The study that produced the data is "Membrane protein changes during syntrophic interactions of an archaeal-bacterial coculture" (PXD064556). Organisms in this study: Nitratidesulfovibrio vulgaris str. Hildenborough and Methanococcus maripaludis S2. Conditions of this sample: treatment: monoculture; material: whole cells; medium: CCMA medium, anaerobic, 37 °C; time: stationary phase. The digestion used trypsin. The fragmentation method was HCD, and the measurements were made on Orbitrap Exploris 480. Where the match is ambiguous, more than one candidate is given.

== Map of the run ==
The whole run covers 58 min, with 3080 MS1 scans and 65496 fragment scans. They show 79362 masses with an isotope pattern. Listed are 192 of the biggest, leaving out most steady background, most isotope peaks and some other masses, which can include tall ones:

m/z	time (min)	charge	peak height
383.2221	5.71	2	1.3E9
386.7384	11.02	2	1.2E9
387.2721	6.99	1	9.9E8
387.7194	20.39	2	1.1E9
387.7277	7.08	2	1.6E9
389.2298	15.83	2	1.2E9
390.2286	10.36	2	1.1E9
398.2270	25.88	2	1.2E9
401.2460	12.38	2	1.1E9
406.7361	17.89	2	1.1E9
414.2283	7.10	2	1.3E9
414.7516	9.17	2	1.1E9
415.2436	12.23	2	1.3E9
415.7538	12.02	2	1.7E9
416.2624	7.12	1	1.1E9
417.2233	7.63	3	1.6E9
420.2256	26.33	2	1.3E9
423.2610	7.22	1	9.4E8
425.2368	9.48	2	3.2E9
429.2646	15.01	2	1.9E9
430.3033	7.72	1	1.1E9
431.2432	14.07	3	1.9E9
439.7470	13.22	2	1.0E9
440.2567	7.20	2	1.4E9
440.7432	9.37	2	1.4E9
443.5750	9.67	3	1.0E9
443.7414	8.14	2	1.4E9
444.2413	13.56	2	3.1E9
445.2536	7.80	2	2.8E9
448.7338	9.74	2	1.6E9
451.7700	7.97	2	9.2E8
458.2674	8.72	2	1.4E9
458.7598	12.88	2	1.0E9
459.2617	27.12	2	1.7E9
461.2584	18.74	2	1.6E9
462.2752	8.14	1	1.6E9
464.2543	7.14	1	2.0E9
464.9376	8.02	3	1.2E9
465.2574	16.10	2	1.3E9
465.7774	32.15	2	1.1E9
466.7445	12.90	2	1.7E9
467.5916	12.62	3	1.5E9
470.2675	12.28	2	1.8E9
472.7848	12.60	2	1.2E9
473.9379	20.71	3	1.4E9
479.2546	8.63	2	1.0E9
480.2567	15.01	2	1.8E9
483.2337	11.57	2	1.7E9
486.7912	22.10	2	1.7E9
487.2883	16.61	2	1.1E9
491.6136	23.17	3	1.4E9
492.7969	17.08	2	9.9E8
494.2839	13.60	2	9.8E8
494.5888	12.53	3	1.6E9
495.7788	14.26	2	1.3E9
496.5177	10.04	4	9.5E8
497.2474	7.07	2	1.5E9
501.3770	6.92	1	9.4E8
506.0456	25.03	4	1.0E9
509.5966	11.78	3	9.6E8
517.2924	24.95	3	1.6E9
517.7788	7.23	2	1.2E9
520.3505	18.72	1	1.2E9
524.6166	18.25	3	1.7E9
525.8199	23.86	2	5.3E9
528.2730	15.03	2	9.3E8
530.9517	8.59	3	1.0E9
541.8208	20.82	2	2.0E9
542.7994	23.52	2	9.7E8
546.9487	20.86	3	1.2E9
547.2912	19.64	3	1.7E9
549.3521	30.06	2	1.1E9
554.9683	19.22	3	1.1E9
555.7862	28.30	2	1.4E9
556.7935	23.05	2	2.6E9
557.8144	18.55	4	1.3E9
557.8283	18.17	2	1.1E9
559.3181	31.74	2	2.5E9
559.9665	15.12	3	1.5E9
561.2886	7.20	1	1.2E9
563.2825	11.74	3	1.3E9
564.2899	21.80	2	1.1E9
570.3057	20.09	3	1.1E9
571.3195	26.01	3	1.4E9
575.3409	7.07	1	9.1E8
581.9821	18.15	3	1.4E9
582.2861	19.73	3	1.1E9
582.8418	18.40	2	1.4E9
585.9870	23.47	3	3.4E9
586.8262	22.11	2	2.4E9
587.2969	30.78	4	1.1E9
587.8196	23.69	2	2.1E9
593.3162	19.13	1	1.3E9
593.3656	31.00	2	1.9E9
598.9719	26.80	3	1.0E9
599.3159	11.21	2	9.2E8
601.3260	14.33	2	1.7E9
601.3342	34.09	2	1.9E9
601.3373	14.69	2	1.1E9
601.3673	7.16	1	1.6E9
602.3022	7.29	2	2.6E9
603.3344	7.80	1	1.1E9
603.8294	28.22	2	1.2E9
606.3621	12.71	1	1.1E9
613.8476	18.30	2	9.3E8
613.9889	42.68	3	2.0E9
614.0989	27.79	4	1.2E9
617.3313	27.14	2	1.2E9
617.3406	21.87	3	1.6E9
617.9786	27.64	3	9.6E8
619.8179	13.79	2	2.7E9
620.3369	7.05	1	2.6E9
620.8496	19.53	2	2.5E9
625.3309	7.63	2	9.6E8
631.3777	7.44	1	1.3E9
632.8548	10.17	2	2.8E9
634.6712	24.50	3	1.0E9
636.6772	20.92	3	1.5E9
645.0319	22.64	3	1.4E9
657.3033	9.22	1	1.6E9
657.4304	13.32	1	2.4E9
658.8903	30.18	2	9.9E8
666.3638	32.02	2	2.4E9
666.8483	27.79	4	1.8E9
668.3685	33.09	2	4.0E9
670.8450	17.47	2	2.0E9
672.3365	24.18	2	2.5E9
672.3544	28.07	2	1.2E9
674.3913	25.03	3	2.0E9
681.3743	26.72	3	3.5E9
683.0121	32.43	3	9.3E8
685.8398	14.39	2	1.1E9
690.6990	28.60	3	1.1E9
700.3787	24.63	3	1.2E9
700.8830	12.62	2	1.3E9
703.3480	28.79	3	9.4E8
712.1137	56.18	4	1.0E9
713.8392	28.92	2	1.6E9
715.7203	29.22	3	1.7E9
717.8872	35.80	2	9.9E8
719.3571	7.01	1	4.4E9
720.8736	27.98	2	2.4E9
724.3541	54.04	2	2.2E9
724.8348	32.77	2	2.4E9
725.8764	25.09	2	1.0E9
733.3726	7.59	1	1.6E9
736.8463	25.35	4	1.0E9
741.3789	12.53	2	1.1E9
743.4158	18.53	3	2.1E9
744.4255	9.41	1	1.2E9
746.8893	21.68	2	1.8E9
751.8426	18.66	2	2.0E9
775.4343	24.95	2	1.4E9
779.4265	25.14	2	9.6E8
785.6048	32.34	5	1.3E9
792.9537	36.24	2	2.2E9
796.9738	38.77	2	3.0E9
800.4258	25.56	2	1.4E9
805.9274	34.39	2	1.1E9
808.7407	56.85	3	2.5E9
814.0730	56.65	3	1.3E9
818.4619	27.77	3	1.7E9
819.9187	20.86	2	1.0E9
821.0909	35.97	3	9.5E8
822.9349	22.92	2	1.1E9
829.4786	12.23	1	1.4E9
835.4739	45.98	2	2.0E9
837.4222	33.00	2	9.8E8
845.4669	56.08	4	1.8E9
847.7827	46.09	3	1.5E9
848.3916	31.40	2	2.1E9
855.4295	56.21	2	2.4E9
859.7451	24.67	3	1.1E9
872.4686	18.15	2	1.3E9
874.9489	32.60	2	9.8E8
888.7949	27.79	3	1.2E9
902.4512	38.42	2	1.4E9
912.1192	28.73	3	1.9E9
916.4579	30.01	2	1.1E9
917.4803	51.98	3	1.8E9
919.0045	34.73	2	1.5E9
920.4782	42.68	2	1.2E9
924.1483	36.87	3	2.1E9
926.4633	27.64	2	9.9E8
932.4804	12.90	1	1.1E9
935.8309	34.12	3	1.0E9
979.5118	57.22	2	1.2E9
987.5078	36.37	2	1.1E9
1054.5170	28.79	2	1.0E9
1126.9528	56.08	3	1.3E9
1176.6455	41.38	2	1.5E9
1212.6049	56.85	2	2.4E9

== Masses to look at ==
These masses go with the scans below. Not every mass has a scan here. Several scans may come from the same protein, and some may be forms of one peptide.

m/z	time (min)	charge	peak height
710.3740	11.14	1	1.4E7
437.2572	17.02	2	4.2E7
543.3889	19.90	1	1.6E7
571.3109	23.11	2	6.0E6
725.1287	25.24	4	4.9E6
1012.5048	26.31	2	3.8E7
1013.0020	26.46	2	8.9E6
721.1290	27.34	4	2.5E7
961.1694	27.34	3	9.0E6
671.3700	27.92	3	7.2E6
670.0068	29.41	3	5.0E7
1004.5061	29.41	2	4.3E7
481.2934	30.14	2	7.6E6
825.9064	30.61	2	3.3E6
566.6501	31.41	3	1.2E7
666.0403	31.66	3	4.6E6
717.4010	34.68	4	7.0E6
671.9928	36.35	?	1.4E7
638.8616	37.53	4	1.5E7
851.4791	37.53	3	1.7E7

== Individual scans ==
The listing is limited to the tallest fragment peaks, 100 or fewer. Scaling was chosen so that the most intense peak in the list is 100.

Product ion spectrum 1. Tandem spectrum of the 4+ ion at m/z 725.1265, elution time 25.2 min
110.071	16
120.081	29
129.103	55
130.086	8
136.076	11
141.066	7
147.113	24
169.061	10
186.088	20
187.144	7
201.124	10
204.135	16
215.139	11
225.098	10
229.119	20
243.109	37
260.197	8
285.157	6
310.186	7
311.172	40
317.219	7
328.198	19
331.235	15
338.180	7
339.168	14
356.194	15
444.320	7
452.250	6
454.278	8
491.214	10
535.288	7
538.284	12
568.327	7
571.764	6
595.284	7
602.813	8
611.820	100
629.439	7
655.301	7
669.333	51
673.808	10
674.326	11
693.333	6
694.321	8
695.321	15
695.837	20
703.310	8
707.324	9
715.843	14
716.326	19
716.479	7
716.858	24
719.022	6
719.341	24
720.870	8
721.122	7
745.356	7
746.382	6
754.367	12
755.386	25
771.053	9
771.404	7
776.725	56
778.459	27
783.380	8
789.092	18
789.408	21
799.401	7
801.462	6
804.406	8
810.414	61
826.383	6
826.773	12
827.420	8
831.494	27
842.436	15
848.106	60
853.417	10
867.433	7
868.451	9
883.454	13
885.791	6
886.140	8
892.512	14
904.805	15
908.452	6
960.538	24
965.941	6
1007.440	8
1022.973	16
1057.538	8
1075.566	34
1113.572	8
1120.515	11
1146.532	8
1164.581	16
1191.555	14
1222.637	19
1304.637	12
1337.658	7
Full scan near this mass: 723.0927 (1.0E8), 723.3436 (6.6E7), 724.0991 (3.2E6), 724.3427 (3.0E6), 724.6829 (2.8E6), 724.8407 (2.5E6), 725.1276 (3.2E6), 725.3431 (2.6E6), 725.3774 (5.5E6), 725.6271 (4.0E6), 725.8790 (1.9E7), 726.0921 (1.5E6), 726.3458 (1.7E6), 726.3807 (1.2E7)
Best hit: ANGLITPFRPM[+15.9949]SMEATSGKNPINHIGK
Posterior probability: 80%
Also possible: ANGLITPFRPMSM[+15.9949]EATSGKNPINHIGK, probability 20%
The peaks do not settle the modification site.
Explained peaks, taking the likeliest candidate: 110.071 immonium H | 120.081 immonium F | 129.103 y1-H2O | 130.086 y1-NH3 | 147.113 y1 | 169.061 b2-NH3 | 186.088 b2 | 204.135 y2 | 225.098 b3-H2O | 243.109 b3 | 285.157 int. NGL | 317.219 y3 | 328.198 a4 | 338.180 b4-H2O | 339.168 b4-NH3 | 356.194 b4 | 452.250 b5-NH3 | 454.278 y4 | 568.327 y5 | 669.333 b19^3 | 716.858 b13^2 | 720.870 precursor-NH3^4 | 721.122 precursor-NH3^4 M+1 | 776.725 y21^3 | 778.459 y7 | 810.414 y22^3 | 842.436 y16^2 | 848.106 y23^3 | 885.791 y24^3 | 904.805 y25^3 | 1164.581 y21^2
Likely interfering peptide: LDFDEDSGKIALK [z=2] - 229.119 b2 | 260.197 y2 | 331.235 y3 | 444.320 y4 | 491.214 b4 | 629.439 y6 | 831.494 y8 | 960.538 y9 | 1007.440 b9 | 1075.566 y10 | 1120.515 b10 | 1191.555 b11 | 1222.637 y11 | 1304.637 b12 | 1337.658 y12

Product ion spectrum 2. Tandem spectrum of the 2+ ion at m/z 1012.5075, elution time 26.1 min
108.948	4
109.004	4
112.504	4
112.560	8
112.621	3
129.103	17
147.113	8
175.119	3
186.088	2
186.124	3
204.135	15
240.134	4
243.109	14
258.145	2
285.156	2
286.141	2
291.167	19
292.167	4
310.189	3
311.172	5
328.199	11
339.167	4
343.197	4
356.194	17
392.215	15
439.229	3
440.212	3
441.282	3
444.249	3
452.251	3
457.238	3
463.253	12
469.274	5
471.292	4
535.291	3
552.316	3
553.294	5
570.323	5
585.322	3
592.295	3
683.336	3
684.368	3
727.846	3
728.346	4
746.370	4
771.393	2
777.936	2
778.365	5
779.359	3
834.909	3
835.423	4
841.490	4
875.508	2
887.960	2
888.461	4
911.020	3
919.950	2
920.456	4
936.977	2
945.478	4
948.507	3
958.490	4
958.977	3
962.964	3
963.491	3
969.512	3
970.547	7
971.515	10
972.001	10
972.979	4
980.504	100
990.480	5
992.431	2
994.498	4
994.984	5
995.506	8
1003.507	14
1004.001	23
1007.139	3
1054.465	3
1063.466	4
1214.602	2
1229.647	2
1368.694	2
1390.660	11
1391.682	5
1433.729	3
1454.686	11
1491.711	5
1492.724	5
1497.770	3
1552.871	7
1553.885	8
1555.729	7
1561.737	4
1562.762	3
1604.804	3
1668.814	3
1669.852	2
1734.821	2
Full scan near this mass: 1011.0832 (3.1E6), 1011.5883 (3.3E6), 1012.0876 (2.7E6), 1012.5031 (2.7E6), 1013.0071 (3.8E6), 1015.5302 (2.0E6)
Best hit: ANGLITPFRPM[+15.9949]SMEATSGK
Posterior probability: 55%
Also possible: ANGLITPFRPMSM[+15.9949]EATSGK, probability 45%
The peaks do not settle the modification site.
Explained peaks, taking the likeliest candidate: 129.103 y1-H2O | 147.113 y1 | 186.088 b2 | 186.124 y2-H2O | 204.135 y2 | 243.109 b3 | 285.156 int. NGL | 291.167 y3 | 328.199 a4 | 339.167 b4-NH3 | 356.194 b4 | 392.215 y4 | 441.282 a5 | 452.251 b5-NH3 | 463.253 y5 | 469.274 b5 | 552.316 b6-H2O | 553.294 b6-NH3 | 570.323 b6 | 592.295 y6 | 727.846 y13^2 | 728.346 y13^2 M+1 | 746.370 y14-CH4SO^2 | 778.365 y14^2 | 834.909 y15^2 | 970.547 b9 | 980.504 precursor-CH4SO^2 | 1003.507 precursor-H2O^2 | 1004.001 precursor-H2O^2 M+1 | 1054.465 y10 | 1454.686 y13 | 1555.729 y14 | 1604.804 y15-CH4SO | 1668.814 y15 | 1669.852 b16-CH4SO

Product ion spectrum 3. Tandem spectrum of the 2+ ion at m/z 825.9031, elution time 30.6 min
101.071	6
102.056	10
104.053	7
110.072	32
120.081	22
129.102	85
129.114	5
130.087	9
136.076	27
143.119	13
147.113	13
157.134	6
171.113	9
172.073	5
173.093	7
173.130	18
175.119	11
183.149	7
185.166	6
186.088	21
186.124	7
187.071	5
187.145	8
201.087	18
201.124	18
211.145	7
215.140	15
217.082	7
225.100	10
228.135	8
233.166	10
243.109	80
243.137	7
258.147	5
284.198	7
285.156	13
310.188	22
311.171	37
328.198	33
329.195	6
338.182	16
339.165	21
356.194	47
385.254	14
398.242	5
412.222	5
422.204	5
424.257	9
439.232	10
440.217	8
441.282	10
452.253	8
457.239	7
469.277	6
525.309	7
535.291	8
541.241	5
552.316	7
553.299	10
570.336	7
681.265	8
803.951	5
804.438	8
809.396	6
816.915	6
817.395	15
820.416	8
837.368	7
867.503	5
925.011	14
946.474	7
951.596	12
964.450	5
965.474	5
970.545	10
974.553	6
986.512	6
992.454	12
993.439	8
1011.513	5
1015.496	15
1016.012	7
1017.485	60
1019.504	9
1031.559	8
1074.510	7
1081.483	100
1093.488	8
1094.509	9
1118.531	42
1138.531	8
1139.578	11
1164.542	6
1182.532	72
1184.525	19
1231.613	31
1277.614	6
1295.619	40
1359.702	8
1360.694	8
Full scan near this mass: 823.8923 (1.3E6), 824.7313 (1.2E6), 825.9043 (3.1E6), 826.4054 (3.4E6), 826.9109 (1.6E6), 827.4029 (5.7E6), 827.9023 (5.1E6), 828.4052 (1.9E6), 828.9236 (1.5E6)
Best hit: ANGLITPFRPM[+15.9949]SMEA
Posterior probability: 70%
Also possible: ANGLITPFRPMSM[+15.9949]EA, probability 25%
The peaks do not settle the modification site.
Explained peaks, taking the likeliest candidate: 102.056 immonium E | 104.053 immonium M | 120.081 immonium F | 129.114 immonium R | 186.088 b2 | 201.087 y2-H2O | 225.100 b3-H2O | 243.109 b3 | 284.198 int. GLI | 285.156 int. NGL | 328.198 a4 | 338.182 b4-H2O | 339.165 b4-NH3 | 356.194 b4 | 398.242 int. NGLI | 441.282 a5 | 452.253 b5-NH3 | 469.277 b5 | 541.241 y9^2 | 552.316 b6-H2O | 553.299 b6-NH3 | 681.265 y6 | 817.395 precursor-NH3^2 | 837.368 y7 | 970.545 b9 | 1017.485 y9-CH4SO | 1081.483 y9 | 1118.531 y10-CH4SO | 1182.532 y10 | 1231.613 y11-CH4SO | 1277.614 y11-H2O | 1295.619 y11

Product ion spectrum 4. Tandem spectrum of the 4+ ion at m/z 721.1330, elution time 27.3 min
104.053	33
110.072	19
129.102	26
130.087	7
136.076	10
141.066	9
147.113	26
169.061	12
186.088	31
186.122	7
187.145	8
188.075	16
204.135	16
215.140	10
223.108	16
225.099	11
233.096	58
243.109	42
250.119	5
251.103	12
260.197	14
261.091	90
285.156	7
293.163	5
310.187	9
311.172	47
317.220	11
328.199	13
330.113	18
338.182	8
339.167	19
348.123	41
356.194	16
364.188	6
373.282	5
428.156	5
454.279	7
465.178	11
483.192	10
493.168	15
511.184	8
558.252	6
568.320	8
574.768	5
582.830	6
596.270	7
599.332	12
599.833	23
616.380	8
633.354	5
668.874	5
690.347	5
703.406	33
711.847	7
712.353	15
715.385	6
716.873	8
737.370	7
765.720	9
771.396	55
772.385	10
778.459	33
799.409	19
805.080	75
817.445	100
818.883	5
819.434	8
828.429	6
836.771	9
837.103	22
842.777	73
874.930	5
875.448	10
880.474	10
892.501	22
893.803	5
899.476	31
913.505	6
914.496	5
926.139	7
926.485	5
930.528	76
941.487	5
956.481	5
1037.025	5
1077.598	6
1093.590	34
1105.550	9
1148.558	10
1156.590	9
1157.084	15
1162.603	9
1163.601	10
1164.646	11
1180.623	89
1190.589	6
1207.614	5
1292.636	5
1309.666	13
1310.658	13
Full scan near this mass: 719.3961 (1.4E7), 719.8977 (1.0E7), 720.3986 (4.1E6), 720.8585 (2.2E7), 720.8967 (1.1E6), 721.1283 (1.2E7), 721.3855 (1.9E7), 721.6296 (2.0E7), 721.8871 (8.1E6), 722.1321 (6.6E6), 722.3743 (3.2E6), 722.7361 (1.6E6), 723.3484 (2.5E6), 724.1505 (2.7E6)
Best hit: ANGLITPFRPMSMEATSGKNPINHIGK
Posterior probability: 99%
Explained peaks: 104.053 immonium M | 110.072 immonium H | 129.102 y1-H2O | 130.087 y1-NH3 | 147.113 y1 | 169.061 b2-NH3 | 186.088 b2 | 187.145 int. IT-CO | 204.135 y2 | 215.140 int. IT | 225.099 b3-H2O | 233.096 int. ME-CO | 243.109 b3 | 261.091 int. ME | 285.156 int. NGL | 317.220 y3 | 328.199 a4 | 330.113 int. SME-H2O | 338.182 b4-H2O | 339.167 b4-NH3 | 348.123 int. SME | 356.194 b4 | 454.279 y4 | 568.320 y5 | 582.830 y11^2 | 633.354 y12^2 | 668.874 y13^2 | 716.873 precursor-NH3^4 | 771.396 y21^3 | 778.459 y7 | 805.080 y22^3 | 842.777 y23^3 | 880.474 y24^3 | 892.501 y8 | 899.476 y25^3 | 956.481 y18^2 | 1156.590 y21^2 | 1157.084 y21^2 M+1 | 1164.646 y11 | 1180.623 b11-H2O

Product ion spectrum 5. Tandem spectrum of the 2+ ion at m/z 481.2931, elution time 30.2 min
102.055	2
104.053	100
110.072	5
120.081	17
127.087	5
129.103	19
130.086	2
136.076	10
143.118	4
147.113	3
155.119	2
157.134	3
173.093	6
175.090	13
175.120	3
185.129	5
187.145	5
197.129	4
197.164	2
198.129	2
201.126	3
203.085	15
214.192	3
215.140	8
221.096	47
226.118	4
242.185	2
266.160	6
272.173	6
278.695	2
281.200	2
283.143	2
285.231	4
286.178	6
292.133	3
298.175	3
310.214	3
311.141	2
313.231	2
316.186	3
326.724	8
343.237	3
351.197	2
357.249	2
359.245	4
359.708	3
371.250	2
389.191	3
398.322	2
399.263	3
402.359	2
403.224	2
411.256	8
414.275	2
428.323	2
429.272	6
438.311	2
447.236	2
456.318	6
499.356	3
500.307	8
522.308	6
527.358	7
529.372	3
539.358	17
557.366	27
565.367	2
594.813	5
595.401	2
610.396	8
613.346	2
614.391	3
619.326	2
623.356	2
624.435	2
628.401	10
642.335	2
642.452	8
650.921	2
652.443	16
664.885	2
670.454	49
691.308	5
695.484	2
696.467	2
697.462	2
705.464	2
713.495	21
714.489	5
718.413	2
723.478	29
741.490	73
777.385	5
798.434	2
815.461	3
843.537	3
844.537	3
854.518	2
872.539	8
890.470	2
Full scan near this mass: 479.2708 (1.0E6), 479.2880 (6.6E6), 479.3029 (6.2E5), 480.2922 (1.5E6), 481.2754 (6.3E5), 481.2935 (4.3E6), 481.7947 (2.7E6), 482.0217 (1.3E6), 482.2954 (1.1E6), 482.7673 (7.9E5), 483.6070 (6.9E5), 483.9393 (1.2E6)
Best hit: KITLTIAMA
Posterior probability: 99%
Explained peaks: 104.053 immonium M | 157.134 int. IA-CO | 185.129 int. IA | 187.145 int. IT-CO | 197.129 int. IT-H2O | 203.085 y2-H2O | 214.192 a2 | 215.140 int. IT | 221.096 y2 | 242.185 b2 | 286.178 int. TIA | 292.133 y3 | 298.175 int. TLT-H2O | 316.186 int. TLT | 326.724 b6-H2O^2 | 343.237 b3 | 371.250 b7^2 | 399.263 int. LTIA | 428.323 a4 | 429.272 int. ITLT | 438.311 b4-H2O | 456.318 b4 | 529.372 a5 | 539.358 b5-H2O | 557.366 b5 | 642.452 a6 | 652.443 b6-H2O | 670.454 b6 | 713.495 a7 | 723.478 b7-H2O | 741.490 b7 | 815.461 y8-H2O | 844.537 a8 | 854.518 b8-H2O | 872.539 b8

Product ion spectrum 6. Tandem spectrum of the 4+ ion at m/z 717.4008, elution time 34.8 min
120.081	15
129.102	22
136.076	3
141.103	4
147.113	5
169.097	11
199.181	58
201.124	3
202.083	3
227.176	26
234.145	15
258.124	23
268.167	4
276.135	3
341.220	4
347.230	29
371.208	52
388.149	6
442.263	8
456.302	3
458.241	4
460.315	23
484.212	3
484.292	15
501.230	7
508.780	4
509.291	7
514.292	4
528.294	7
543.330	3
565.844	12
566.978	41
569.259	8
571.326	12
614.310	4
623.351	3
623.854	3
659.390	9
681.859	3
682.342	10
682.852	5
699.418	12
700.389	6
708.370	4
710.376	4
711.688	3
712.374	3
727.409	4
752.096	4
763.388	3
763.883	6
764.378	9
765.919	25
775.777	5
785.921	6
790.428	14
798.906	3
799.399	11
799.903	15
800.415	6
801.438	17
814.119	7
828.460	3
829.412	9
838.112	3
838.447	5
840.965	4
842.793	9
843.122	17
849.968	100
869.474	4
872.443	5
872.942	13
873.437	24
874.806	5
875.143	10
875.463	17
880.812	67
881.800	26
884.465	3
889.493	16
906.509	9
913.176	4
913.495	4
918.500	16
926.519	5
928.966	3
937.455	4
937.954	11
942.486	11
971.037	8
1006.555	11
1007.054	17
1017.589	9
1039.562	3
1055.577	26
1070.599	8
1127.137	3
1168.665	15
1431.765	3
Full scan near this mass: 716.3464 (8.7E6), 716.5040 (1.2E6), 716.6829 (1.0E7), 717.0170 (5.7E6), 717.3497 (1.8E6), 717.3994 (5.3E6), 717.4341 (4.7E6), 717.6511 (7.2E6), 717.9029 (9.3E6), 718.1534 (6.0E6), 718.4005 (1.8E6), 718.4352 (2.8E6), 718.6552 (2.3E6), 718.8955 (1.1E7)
Best hit: LLNSDALKAEIPAVGEDIKVMGLREGK
Posterior probability: 99%
Explained peaks: 129.102 y1-H2O | 141.103 int. PA-CO | 147.113 y1 | 169.097 int. PA | 199.181 a2 | 202.083 int. NS | 227.176 b2 | 268.167 int. PAV | 341.220 b3 | 388.149 int. NSDA | 509.291 y9^2 | 528.294 b10^2 | 565.844 y10^2 | 566.978 y16^3 | 569.259 int. PAVGED | 614.310 b6 | 623.351 y11^2 | 623.854 y11^2 M+1 | 659.390 y6 | 710.376 b7-NH3 | 727.409 b7 | 765.919 y14^2 | 790.428 y7 | 801.438 y15^2 | 840.965 y16-H2O^2 | 842.793 y24^3 | 843.122 y24^3 M+1 | 849.968 y16^2 | 880.812 y25^3 | 889.493 y8 | 906.509 y17^2 | 918.500 y26^3 | 926.519 b9 | 971.037 y18^2 | 1006.555 y19^2 | 1007.054 y19^2 M+1 | 1017.589 y9 | 1055.577 b10 | 1070.599 y20^2 | 1127.137 y21^2 | 1168.665 b11 | 1431.765 y13

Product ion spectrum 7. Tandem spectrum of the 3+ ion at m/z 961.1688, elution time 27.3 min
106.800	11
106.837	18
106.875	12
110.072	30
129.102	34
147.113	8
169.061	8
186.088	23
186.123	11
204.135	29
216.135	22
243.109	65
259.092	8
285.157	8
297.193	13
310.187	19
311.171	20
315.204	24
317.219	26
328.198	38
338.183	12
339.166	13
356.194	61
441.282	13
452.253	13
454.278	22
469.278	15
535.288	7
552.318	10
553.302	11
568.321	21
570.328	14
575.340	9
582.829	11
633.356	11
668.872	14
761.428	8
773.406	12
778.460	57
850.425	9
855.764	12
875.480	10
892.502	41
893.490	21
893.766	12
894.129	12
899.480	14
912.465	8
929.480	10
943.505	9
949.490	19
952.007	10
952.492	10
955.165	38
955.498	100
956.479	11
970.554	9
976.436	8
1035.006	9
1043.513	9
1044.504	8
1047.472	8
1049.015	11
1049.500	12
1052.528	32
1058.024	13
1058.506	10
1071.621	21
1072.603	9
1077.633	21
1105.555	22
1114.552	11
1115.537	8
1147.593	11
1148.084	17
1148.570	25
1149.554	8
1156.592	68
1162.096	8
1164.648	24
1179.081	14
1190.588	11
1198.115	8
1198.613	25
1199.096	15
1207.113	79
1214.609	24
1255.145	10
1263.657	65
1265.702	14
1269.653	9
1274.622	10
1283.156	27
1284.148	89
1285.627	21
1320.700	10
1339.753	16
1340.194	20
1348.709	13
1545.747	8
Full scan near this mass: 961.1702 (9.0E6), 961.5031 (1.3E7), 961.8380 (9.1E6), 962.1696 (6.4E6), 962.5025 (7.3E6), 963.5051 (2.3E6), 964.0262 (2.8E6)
The same neutral mass as scan 4, at another charge and at about the same time. The peaks in common include that scan's y8, y11, y11^2, y12^2, y13^2, y18^2, y21^2 and y25^3.
Best hit: ANGLITPFRPMSMEATSGKNPINHIGK
Posterior probability: 99%
Explained peaks: 110.072 immonium H | 129.102 y1-H2O | 147.113 y1 | 169.061 b2-NH3 | 186.088 b2 | 186.123 y2-H2O | 204.135 y2 | 243.109 b3 | 285.157 int. NGL | 317.219 y3 | 328.198 a4 | 338.183 b4-H2O | 339.166 b4-NH3 | 356.194 b4 | 441.282 a5 | 452.253 b5-NH3 | 454.278 y4 | 469.278 b5 | 552.318 b6-H2O | 553.302 b6-NH3 | 568.321 y5 | 570.328 b6 | 582.829 y11^2 | 633.356 y12^2 | 668.872 y13^2 | 761.428 y7-NH3 | 778.460 y7 | 850.425 b16-H2O^2 | 875.480 y8-NH3 | 892.502 y8 | 899.480 y25^3 | 955.165 precursor-H2O^3 | 955.498 precursor-NH3^3 | 956.479 y18^2 | 970.554 b9 | 1043.513 b20-H2O^2 | 1052.528 b20^2 | 1147.593 y21-H2O^2 | 1148.084 y21-NH3^2 | 1156.592 y21^2 | 1164.648 y11 | 1198.115 y22-H2O^2 | 1207.113 y22^2 | 1214.609 b23^2 | 1255.145 y23-NH3^2 | 1263.657 y23^2 | 1265.702 y12 | 1274.622 b24-NH3^2 | 1340.194 y25-NH3^2 | 1348.709 y25^2 | 1545.747 b14

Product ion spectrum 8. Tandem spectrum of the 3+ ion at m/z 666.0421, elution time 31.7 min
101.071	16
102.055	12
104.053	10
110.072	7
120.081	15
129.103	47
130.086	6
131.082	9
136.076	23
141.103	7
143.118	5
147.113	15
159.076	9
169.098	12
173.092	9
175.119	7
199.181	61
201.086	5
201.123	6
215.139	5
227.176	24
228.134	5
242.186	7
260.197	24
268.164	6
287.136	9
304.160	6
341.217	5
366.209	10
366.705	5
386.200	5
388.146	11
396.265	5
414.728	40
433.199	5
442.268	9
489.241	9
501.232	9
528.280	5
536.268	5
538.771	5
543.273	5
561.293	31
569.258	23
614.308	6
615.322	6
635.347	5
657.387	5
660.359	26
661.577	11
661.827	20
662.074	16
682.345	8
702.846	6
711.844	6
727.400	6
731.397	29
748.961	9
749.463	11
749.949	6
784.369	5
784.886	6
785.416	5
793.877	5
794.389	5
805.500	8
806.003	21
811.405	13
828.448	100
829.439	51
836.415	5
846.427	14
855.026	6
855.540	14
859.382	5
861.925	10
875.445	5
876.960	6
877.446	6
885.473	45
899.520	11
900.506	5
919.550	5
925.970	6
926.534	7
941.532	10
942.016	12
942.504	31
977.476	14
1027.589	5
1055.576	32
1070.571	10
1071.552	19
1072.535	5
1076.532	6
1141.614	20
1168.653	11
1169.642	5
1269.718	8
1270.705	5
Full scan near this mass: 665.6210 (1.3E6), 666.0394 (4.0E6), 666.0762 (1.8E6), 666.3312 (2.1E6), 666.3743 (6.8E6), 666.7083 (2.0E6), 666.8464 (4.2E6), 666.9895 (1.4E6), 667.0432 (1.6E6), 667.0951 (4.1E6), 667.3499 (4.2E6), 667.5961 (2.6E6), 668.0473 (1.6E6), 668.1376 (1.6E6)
Relative to scan 6, this peptide measures about 870.47 Da lighter. Shared peaks include scan 6's b2, b3, b6, b7, b9, b10, b11 and y1. Shifted by that mass, divided by the ion's charge: scan 6's y13 to 561.293 (y5 here), y16^2 to 414.728 (y8^2 here).
Best hit: LLNSDALKAEIPAVGEDIK
Posterior probability: 99%
Explained peaks: 102.055 immonium E | 129.103 y1-H2O | 130.086 y1-NH3 | 141.103 int. PA-CO | 147.113 y1 | 169.098 int. PA | 173.092 int. AE-CO | 199.181 a2 | 201.086 int. AE | 227.176 b2 | 228.134 int. LN | 242.186 y2-H2O | 260.197 y2 | 268.164 int. PAV | 341.217 b3 | 388.146 int. NSDA | 414.728 y8^2 | 442.268 int. LKAE | 543.273 b5 | 561.293 y5 | 569.258 int. PAVGED | 614.308 b6 | 635.347 y12^2 | 660.359 y6 | 727.400 b7 | 731.397 y7 | 828.448 y8 | 876.960 y17-NH3^2 | 885.473 y17^2 | 926.534 b9 | 941.532 y9 | 942.016 y18^2 | 1055.576 b10 | 1070.571 y10 | 1141.614 y11 | 1168.653 b11 | 1269.718 y12

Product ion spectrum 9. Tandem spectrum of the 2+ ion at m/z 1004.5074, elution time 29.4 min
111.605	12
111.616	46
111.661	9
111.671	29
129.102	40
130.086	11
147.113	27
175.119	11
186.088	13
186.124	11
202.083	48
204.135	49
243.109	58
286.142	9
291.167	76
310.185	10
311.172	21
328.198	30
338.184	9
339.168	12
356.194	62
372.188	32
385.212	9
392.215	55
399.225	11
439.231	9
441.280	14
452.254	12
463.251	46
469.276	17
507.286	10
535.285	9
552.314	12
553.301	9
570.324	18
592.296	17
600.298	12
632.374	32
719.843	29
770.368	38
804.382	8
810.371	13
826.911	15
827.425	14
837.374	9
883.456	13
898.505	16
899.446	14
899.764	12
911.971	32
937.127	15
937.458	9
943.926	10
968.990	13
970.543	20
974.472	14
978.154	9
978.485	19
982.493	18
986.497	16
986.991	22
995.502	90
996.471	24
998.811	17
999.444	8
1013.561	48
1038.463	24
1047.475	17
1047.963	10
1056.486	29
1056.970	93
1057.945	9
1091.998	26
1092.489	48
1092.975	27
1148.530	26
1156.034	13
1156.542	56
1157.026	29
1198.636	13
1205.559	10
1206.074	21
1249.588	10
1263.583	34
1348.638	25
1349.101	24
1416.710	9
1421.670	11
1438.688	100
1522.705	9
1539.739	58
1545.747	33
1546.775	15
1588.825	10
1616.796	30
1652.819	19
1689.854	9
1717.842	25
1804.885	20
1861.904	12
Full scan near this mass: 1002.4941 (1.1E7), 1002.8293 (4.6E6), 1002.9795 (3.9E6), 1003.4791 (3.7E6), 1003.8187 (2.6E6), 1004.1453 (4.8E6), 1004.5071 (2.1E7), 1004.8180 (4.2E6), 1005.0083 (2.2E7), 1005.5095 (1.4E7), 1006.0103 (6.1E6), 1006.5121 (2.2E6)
Relative to scan 7, this peptide measures about 873.48 Da lighter. The peaks in common include that scan's b3, b4, b5, b6, b9, b14, y1 and y2. Moved by the same mass, divided by the ion's charge: that scan's y11 to 291.167 (y3 here), y12 to 392.215 (y4 here), y21^2 to 719.843 (y13^2 here), y22^2 to 770.368 (y14^2 here), y23^2 to 826.911 (y15^2 here).
Best hit: ANGLITPFRPMSMEATSGK
Posterior probability: 99%
Explained peaks: 129.102 y1-H2O | 130.086 y1-NH3 | 147.113 y1 | 186.088 b2 | 186.124 y2-H2O | 204.135 y2 | 243.109 b3 | 291.167 y3 | 328.198 a4 | 338.184 b4-H2O | 339.168 b4-NH3 | 356.194 b4 | 392.215 y4 | 441.280 a5 | 452.254 b5-NH3 | 463.251 y5 | 469.276 b5 | 552.314 b6-H2O | 553.301 b6-NH3 | 570.324 b6 | 592.296 y6 | 719.843 y13^2 | 770.368 y14^2 | 810.371 y8 | 826.911 y15^2 | 883.456 y16^2 | 911.971 y17^2 | 968.990 y18^2 | 970.543 b9 | 995.502 precursor-H2O^2 | 1038.463 y10 | 1198.636 b11 | 1416.710 b13 | 1421.670 y13-NH3 | 1438.688 y13 | 1522.705 y14-NH3 | 1539.739 y14 | 1545.747 b14 | 1616.796 b15 | 1652.819 y15 | 1689.854 a16 | 1717.842 b16 | 1804.885 b17 | 1861.904 b18

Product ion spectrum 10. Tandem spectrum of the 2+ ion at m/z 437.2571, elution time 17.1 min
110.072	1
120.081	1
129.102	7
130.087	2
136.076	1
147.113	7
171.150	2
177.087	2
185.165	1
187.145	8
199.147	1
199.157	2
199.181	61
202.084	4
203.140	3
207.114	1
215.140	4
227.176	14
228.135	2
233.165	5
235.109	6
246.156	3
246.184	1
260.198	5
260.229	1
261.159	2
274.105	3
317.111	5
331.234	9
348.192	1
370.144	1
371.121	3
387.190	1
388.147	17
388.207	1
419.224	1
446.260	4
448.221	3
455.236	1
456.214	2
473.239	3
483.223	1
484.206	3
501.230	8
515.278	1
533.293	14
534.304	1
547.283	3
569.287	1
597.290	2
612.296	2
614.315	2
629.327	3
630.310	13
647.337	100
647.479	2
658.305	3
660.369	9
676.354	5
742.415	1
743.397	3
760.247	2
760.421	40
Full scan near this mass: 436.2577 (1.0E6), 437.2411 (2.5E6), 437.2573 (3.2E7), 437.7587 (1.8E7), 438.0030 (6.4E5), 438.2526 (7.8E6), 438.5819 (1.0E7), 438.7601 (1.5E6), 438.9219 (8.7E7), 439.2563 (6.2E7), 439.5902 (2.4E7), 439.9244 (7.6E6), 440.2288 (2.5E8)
Compared with scan 8, this peptide measures about 1122.60 Da lighter. The peaks in common include scan 8's b2, b6, y1 and y2.
Best hit: LLNSDALK
Posterior probability: 99%
Explained peaks: 129.102 y1-H2O | 130.087 y1-NH3 | 147.113 y1 | 199.181 a2 | 202.084 int. NS | 227.176 b2 | 228.135 int. LN | 260.198 y2 | 274.105 int. SDA | 317.111 int. NSD | 331.234 y3 | 387.190 int. SDAL | 388.147 int. NSDA | 446.260 y4 | 515.278 y5-H2O | 533.293 y5 | 597.290 b6-NH3 | 614.315 b6 | 629.327 y6-H2O | 630.310 y6-NH3 | 647.337 y6 | 742.415 y7-H2O | 743.397 y7-NH3 | 760.421 y7

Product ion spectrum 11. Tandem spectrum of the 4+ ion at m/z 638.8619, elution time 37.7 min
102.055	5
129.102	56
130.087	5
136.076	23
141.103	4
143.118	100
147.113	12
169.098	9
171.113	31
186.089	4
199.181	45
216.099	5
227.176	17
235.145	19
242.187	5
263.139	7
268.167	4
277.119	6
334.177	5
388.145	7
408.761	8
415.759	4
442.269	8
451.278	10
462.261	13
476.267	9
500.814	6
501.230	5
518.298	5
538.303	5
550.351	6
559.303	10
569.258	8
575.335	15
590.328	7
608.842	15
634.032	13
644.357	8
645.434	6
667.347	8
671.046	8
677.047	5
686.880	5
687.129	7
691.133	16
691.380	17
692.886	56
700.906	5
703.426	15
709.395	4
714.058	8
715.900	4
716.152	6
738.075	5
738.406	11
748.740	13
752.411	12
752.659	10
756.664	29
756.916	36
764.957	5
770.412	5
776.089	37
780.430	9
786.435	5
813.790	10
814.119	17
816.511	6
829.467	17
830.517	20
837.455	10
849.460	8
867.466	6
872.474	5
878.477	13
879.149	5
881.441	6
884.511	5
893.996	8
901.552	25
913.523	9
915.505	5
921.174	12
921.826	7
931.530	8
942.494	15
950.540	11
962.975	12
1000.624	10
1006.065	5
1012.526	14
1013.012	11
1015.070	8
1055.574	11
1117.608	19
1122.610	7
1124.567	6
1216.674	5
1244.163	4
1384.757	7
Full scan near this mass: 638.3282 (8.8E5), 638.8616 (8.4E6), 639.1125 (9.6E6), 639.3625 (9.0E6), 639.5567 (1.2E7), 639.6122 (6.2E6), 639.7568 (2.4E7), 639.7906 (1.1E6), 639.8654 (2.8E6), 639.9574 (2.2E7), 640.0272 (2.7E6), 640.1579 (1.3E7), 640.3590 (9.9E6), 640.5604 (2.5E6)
Against scan 6, the neutral mass is about 314.16 Da lighter. Recurring here: that scan's b2 and b10. Shifted by that mass, divided by the ion's charge: scan 6's y7 to 476.267 (y4 here), y8 to 575.335 (y5 here), y9 to 703.426 (y6 here), y10^2 to 408.761 (y7^2 here), y13 to 1117.608 (y10 here).
Best hit: LLNSDALKAEIPAVGEDIKVMGLR
Posterior probability: 99%
Explained peaks: 102.055 immonium E | 199.181 a2 | 227.176 b2 | 235.145 y6^3 | 268.167 int. PAV | 388.145 int. NSDA | 408.761 y7^2 | 442.269 int. LKAE | 462.261 y13^3 | 476.267 y4 | 559.303 y10^2 | 569.258 int. PAVGED | 575.335 y5 | 608.842 y11^2 | 644.357 y12^2 | 692.886 y13^2 | 703.426 y6 | 709.395 b7-H2O | 738.075 y21^3 | 738.406 b15-NH3^2 | 776.089 y22^3 | 813.790 y23^3 | 814.119 y23^3 M+1 | 816.511 y7 | 849.460 y16^2 | 913.523 y17^2 | 931.530 y8 | 1055.574 b10 | 1117.608 y10 | 1216.674 y11 | 1384.757 y13

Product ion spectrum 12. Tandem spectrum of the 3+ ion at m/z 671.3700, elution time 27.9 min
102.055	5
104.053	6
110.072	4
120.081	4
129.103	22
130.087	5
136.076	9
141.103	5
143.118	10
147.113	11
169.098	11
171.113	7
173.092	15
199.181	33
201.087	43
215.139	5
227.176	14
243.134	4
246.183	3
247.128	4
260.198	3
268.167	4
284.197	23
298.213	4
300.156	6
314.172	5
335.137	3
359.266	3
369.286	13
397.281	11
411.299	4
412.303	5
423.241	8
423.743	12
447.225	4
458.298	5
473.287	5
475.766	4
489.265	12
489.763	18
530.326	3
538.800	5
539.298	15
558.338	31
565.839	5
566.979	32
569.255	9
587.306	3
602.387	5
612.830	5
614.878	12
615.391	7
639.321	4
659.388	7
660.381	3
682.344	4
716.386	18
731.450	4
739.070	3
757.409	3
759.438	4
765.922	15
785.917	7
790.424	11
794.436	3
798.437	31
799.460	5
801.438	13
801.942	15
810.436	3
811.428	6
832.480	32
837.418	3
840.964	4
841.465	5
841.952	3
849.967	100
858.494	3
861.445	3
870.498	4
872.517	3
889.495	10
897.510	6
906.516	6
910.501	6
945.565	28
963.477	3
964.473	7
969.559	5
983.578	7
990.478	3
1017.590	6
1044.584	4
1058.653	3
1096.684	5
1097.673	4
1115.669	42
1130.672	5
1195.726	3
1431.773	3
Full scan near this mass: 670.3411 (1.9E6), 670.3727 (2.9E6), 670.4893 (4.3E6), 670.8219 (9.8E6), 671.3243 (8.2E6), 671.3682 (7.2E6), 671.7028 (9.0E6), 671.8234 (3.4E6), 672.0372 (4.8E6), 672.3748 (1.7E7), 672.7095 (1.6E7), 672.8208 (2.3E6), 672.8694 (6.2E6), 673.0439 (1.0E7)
Relative to scan 6, this peptide measures about 854.49 Da lighter. The peaks in common include that scan's y9, y10^2, y13, y14^2, y15^2, y16^2, y16^3 and y17^2. Shifted by that mass: scan 6's b10 to 201.087 (b2 here), b11 to 314.172 (b3 here).
Best hit: AEIPAVGEDIKVMGLREGK
Posterior probability: 99%
Explained peaks: 102.055 immonium E | 104.053 immonium M | 129.103 y1-H2O | 130.087 y1-NH3 | 147.113 y1 | 173.092 a2 | 201.087 b2 | 268.167 int. PAV | 314.172 b3 | 565.839 y10^2 | 566.979 y16^3 | 569.255 int. PAVGED | 659.388 y6 | 716.386 y13^2 | 757.409 y14-NH3^2 | 765.922 y14^2 | 790.424 y7 | 801.438 y15^2 | 801.942 y15^2 M+1 | 840.964 y16-H2O^2 | 841.465 y16-H2O^2 M+1 | 849.967 y16^2 | 889.495 y8 | 897.510 y17-H2O^2 | 906.516 y17^2 | 1017.590 y9 | 1130.672 y10 | 1431.773 y13
Likely interfering peptide: LIGLITEKDIVK [z=2] - 227.176 b2 | 246.183 y2 | 284.197 b3 | 359.266 y3 | 397.281 b4 | 602.387 y5 | 832.480 y7 | 945.565 y8 | 983.578 b9 | 1058.653 y9 | 1115.669 y10 | 1195.726 b11

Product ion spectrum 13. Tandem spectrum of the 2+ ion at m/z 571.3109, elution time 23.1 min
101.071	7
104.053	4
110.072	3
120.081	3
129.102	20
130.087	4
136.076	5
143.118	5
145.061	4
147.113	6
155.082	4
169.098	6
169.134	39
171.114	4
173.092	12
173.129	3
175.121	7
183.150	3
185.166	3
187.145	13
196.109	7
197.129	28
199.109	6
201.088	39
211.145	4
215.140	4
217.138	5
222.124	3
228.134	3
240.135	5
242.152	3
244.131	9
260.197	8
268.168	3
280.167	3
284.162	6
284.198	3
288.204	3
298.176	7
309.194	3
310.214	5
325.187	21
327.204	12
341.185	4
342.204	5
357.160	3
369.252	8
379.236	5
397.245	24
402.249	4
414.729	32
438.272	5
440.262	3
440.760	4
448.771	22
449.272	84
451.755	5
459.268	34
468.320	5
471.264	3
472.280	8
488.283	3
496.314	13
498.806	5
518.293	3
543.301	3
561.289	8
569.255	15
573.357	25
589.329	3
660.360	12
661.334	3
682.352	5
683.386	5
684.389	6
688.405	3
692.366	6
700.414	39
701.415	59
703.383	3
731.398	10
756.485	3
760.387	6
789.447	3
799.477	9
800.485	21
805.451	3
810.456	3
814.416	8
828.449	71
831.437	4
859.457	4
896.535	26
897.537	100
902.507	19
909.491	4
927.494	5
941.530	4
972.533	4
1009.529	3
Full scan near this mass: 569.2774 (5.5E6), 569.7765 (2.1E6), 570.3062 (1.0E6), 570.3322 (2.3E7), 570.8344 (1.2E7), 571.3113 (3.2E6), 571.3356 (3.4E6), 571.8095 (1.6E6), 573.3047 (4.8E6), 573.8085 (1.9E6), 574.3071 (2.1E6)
Compared with scan 8, this peptide measures about 854.50 Da lighter. The peaks in common include scan 8's y1, y2, y5, y6, y7, y8, y8^2 and y9.
Best hit: AEIPAVGEDIK
Posterior probability: 99%
Explained peaks: 129.102 y1-H2O | 130.087 y1-NH3 | 147.113 y1 | 173.092 a2 | 201.088 b2 | 260.197 y2 | 414.729 y8^2 | 471.264 y9^2 | 561.289 y5 | 660.360 y6 | 731.398 y7 | 828.449 y8 | 941.530 y9
Likely interfering peptide: SGVPVQIGGGIR [z=2] - 145.061 b2 | 175.121 y1 | 244.131 b3 | 288.204 y2 | 341.185 b4 | 402.249 y4 | 459.268 y5 | 700.414 y7 | 799.477 y8 | 896.535 y9

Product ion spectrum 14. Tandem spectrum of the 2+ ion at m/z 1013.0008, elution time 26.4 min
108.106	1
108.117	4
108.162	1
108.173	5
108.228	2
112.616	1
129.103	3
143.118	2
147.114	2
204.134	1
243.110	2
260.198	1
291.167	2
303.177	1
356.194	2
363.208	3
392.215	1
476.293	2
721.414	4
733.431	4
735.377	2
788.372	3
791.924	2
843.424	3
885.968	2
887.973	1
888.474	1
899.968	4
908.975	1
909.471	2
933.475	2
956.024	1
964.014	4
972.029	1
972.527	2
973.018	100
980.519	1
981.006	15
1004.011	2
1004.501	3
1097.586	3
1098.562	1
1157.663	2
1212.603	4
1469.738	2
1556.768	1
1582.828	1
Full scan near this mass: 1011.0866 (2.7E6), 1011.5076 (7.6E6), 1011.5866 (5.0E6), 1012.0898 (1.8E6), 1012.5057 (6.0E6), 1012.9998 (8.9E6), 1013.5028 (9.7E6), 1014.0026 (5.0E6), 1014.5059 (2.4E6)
Best hit: ANGLITPFRPMSM[+15.9949]EATSGK at M+1
Posterior probability: 15%
Also possible: ANGLITPFR[+0.9840]PM[+15.9949]SMEATSGK, probability 10%; ANGLITPFR[+0.9840]PMSM[+15.9949]EATSGK, probability 10%; anything else, probability 65%
Explained peaks, taking the likeliest candidate: 129.103 y1-H2O | 147.114 y1 | 204.134 y2 | 243.110 b3 | 291.167 y3 | 356.194 b4 | 392.215 y4

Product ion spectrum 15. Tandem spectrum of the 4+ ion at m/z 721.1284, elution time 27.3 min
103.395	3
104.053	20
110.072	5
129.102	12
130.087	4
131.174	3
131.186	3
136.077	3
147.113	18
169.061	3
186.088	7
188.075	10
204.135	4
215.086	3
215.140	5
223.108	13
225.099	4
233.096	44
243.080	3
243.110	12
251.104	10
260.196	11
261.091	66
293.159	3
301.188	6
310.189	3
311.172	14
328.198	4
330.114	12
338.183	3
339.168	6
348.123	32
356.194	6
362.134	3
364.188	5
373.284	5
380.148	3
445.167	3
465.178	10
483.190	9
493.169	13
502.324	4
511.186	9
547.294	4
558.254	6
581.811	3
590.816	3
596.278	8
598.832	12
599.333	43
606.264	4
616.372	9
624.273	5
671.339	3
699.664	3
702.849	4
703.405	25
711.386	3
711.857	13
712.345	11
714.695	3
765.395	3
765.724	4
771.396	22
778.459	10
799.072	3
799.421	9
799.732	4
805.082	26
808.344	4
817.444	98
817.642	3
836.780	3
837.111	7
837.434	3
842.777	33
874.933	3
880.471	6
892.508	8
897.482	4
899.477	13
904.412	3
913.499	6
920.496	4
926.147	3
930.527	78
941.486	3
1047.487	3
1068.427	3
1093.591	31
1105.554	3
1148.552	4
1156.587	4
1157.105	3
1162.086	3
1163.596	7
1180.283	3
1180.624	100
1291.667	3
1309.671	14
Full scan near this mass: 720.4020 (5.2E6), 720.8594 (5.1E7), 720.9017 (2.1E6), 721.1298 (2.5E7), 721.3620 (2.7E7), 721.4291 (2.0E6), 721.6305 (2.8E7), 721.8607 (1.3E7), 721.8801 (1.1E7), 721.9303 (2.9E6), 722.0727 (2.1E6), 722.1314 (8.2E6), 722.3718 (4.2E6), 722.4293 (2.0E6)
Same neutral mass as scan 7, at another charge and at about the same time. Shared peaks include scan 7's b3, b4, y1, y2, y7, y8, y21^2 and y25^3.
Best hit: ANGLITPFRPMSMEATSGKNPINHIGK
Posterior probability: 90%
Explained peaks: 104.053 immonium M | 110.072 immonium H | 129.102 y1-H2O | 130.087 y1-NH3 | 147.113 y1 | 169.061 b2-NH3 | 186.088 b2 | 204.135 y2 | 225.099 b3-H2O | 243.110 b3 | 328.198 a4 | 330.114 int. SME-H2O | 338.183 b4-H2O | 339.168 b4-NH3 | 348.123 int. SME | 356.194 b4 | 590.816 b11-H2O^2 | 771.396 y21^3 | 778.459 y7 | 805.082 y22^3 | 842.777 y23^3 | 880.471 y24^3 | 892.508 y8 | 899.477 y25^3 | 1156.587 y21^2 | 1180.624 b11-H2O

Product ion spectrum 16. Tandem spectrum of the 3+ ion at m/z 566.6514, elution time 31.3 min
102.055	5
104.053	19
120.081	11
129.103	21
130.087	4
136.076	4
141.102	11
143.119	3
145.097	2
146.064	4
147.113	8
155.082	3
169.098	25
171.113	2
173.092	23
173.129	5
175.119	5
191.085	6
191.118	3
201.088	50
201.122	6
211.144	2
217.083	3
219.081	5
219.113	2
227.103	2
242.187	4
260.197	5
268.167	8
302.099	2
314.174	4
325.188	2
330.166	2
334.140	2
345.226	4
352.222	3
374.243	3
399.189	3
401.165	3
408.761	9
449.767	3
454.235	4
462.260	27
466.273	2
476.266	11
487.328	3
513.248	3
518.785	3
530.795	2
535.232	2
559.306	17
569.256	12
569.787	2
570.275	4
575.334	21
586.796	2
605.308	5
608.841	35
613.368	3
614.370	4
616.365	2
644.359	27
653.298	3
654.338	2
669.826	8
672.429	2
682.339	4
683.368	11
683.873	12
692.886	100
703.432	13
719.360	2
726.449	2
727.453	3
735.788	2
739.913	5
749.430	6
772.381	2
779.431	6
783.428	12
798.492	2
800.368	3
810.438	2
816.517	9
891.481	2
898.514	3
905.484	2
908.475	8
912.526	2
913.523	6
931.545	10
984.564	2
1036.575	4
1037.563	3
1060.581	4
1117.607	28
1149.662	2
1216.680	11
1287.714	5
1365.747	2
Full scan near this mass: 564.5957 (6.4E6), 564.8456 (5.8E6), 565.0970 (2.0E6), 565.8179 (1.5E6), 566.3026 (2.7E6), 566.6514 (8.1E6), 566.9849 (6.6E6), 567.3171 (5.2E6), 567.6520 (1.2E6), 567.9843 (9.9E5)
Relative to scan 12, the neutral mass is about 314.16 Da lighter. Recurring here: that scan's b2 and b3. Shifted by that mass: scan 12's y6 to 345.226 (y3 here), y7 to 476.266 (y4 here), y8 to 575.334 (y5 here), y9 to 703.432 (y6 here), y10 to 816.517 (y7 here).
Best hit: AEIPAVGEDIKVMGLR
Posterior probability: 99%
Explained peaks: 102.055 immonium E | 104.053 immonium M | 141.102 int. PA-CO | 143.119 int. AV-CO | 169.098 int. PA | 171.113 int. AV | 173.092 a2 | 175.119 y1 | 201.088 b2 | 211.144 int. IP | 242.187 int. IK | 268.167 int. PAV | 302.099 int. GED | 314.174 b3 | 325.188 int. PAVG | 345.226 y3 | 352.222 y6^2 | 401.165 int. VGED | 408.761 y7^2 | 462.260 y13^3 | 466.273 y8^2 | 476.266 y4 | 530.795 y9^2 | 559.306 y10^2 | 569.256 int. PAVGED | 575.334 y5 | 608.841 y11^2 | 644.359 y12^2 | 683.873 y13-H2O^2 | 692.886 y13^2 | 703.432 y6 | 749.430 y14^2 | 816.517 y7 | 913.523 y8-H2O | 931.545 y8 | 1060.581 y9 | 1117.607 y10 | 1216.680 y11 | 1287.714 y12

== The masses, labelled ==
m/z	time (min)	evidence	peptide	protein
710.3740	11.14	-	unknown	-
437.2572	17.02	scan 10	LLNSDALK	mat
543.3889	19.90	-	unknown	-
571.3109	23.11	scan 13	AEIPAVGEDIK	mat
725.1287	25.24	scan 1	ANGLITPFRPM[+15.9949]SMEATSGKNPINHIGK (site uncertain)	mat
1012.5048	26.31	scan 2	ANGLITPFRPM[+15.9949]SMEATSGK (site uncertain)	mat
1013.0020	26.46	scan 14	ANGLITPFRPMSM[+15.9949]EATSGK at M+1 (only a guess)	mat, if the peptide is right
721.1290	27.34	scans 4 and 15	ANGLITPFRPMSMEATSGKNPINHIGK	mat
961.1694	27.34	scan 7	ANGLITPFRPMSMEATSGKNPINHIGK	mat
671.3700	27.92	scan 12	AEIPAVGEDIKVMGLREGK	mat
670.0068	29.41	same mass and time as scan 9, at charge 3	ANGLITPFRPMSMEATSGK	mat
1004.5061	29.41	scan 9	ANGLITPFRPMSMEATSGK	mat
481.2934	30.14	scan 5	KITLTIAMA	mat
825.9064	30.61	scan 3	ANGLITPFRPM[+15.9949]SMEA (site uncertain)	mat
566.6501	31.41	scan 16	AEIPAVGEDIKVMGLR	mat
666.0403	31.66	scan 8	LLNSDALKAEIPAVGEDIK	mat
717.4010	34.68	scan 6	LLNSDALKAEIPAVGEDIKVMGLREGK	mat
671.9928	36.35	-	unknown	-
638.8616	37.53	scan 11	LLNSDALKAEIPAVGEDIKVMGLR	mat
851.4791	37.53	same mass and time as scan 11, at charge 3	LLNSDALKAEIPAVGEDIKVMGLR	mat

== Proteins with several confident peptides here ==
- Scans 1, 2, 3, 4, 5, 6, 7, 8, 9, 10, 11, 12, 13, 15 and 16: 11 peptides of S-adenosylmethionine synthase (mat, P0CW63). These scans cover residues 186-221 and 294-320 of its 405 residues. Scan 14 may belong here too.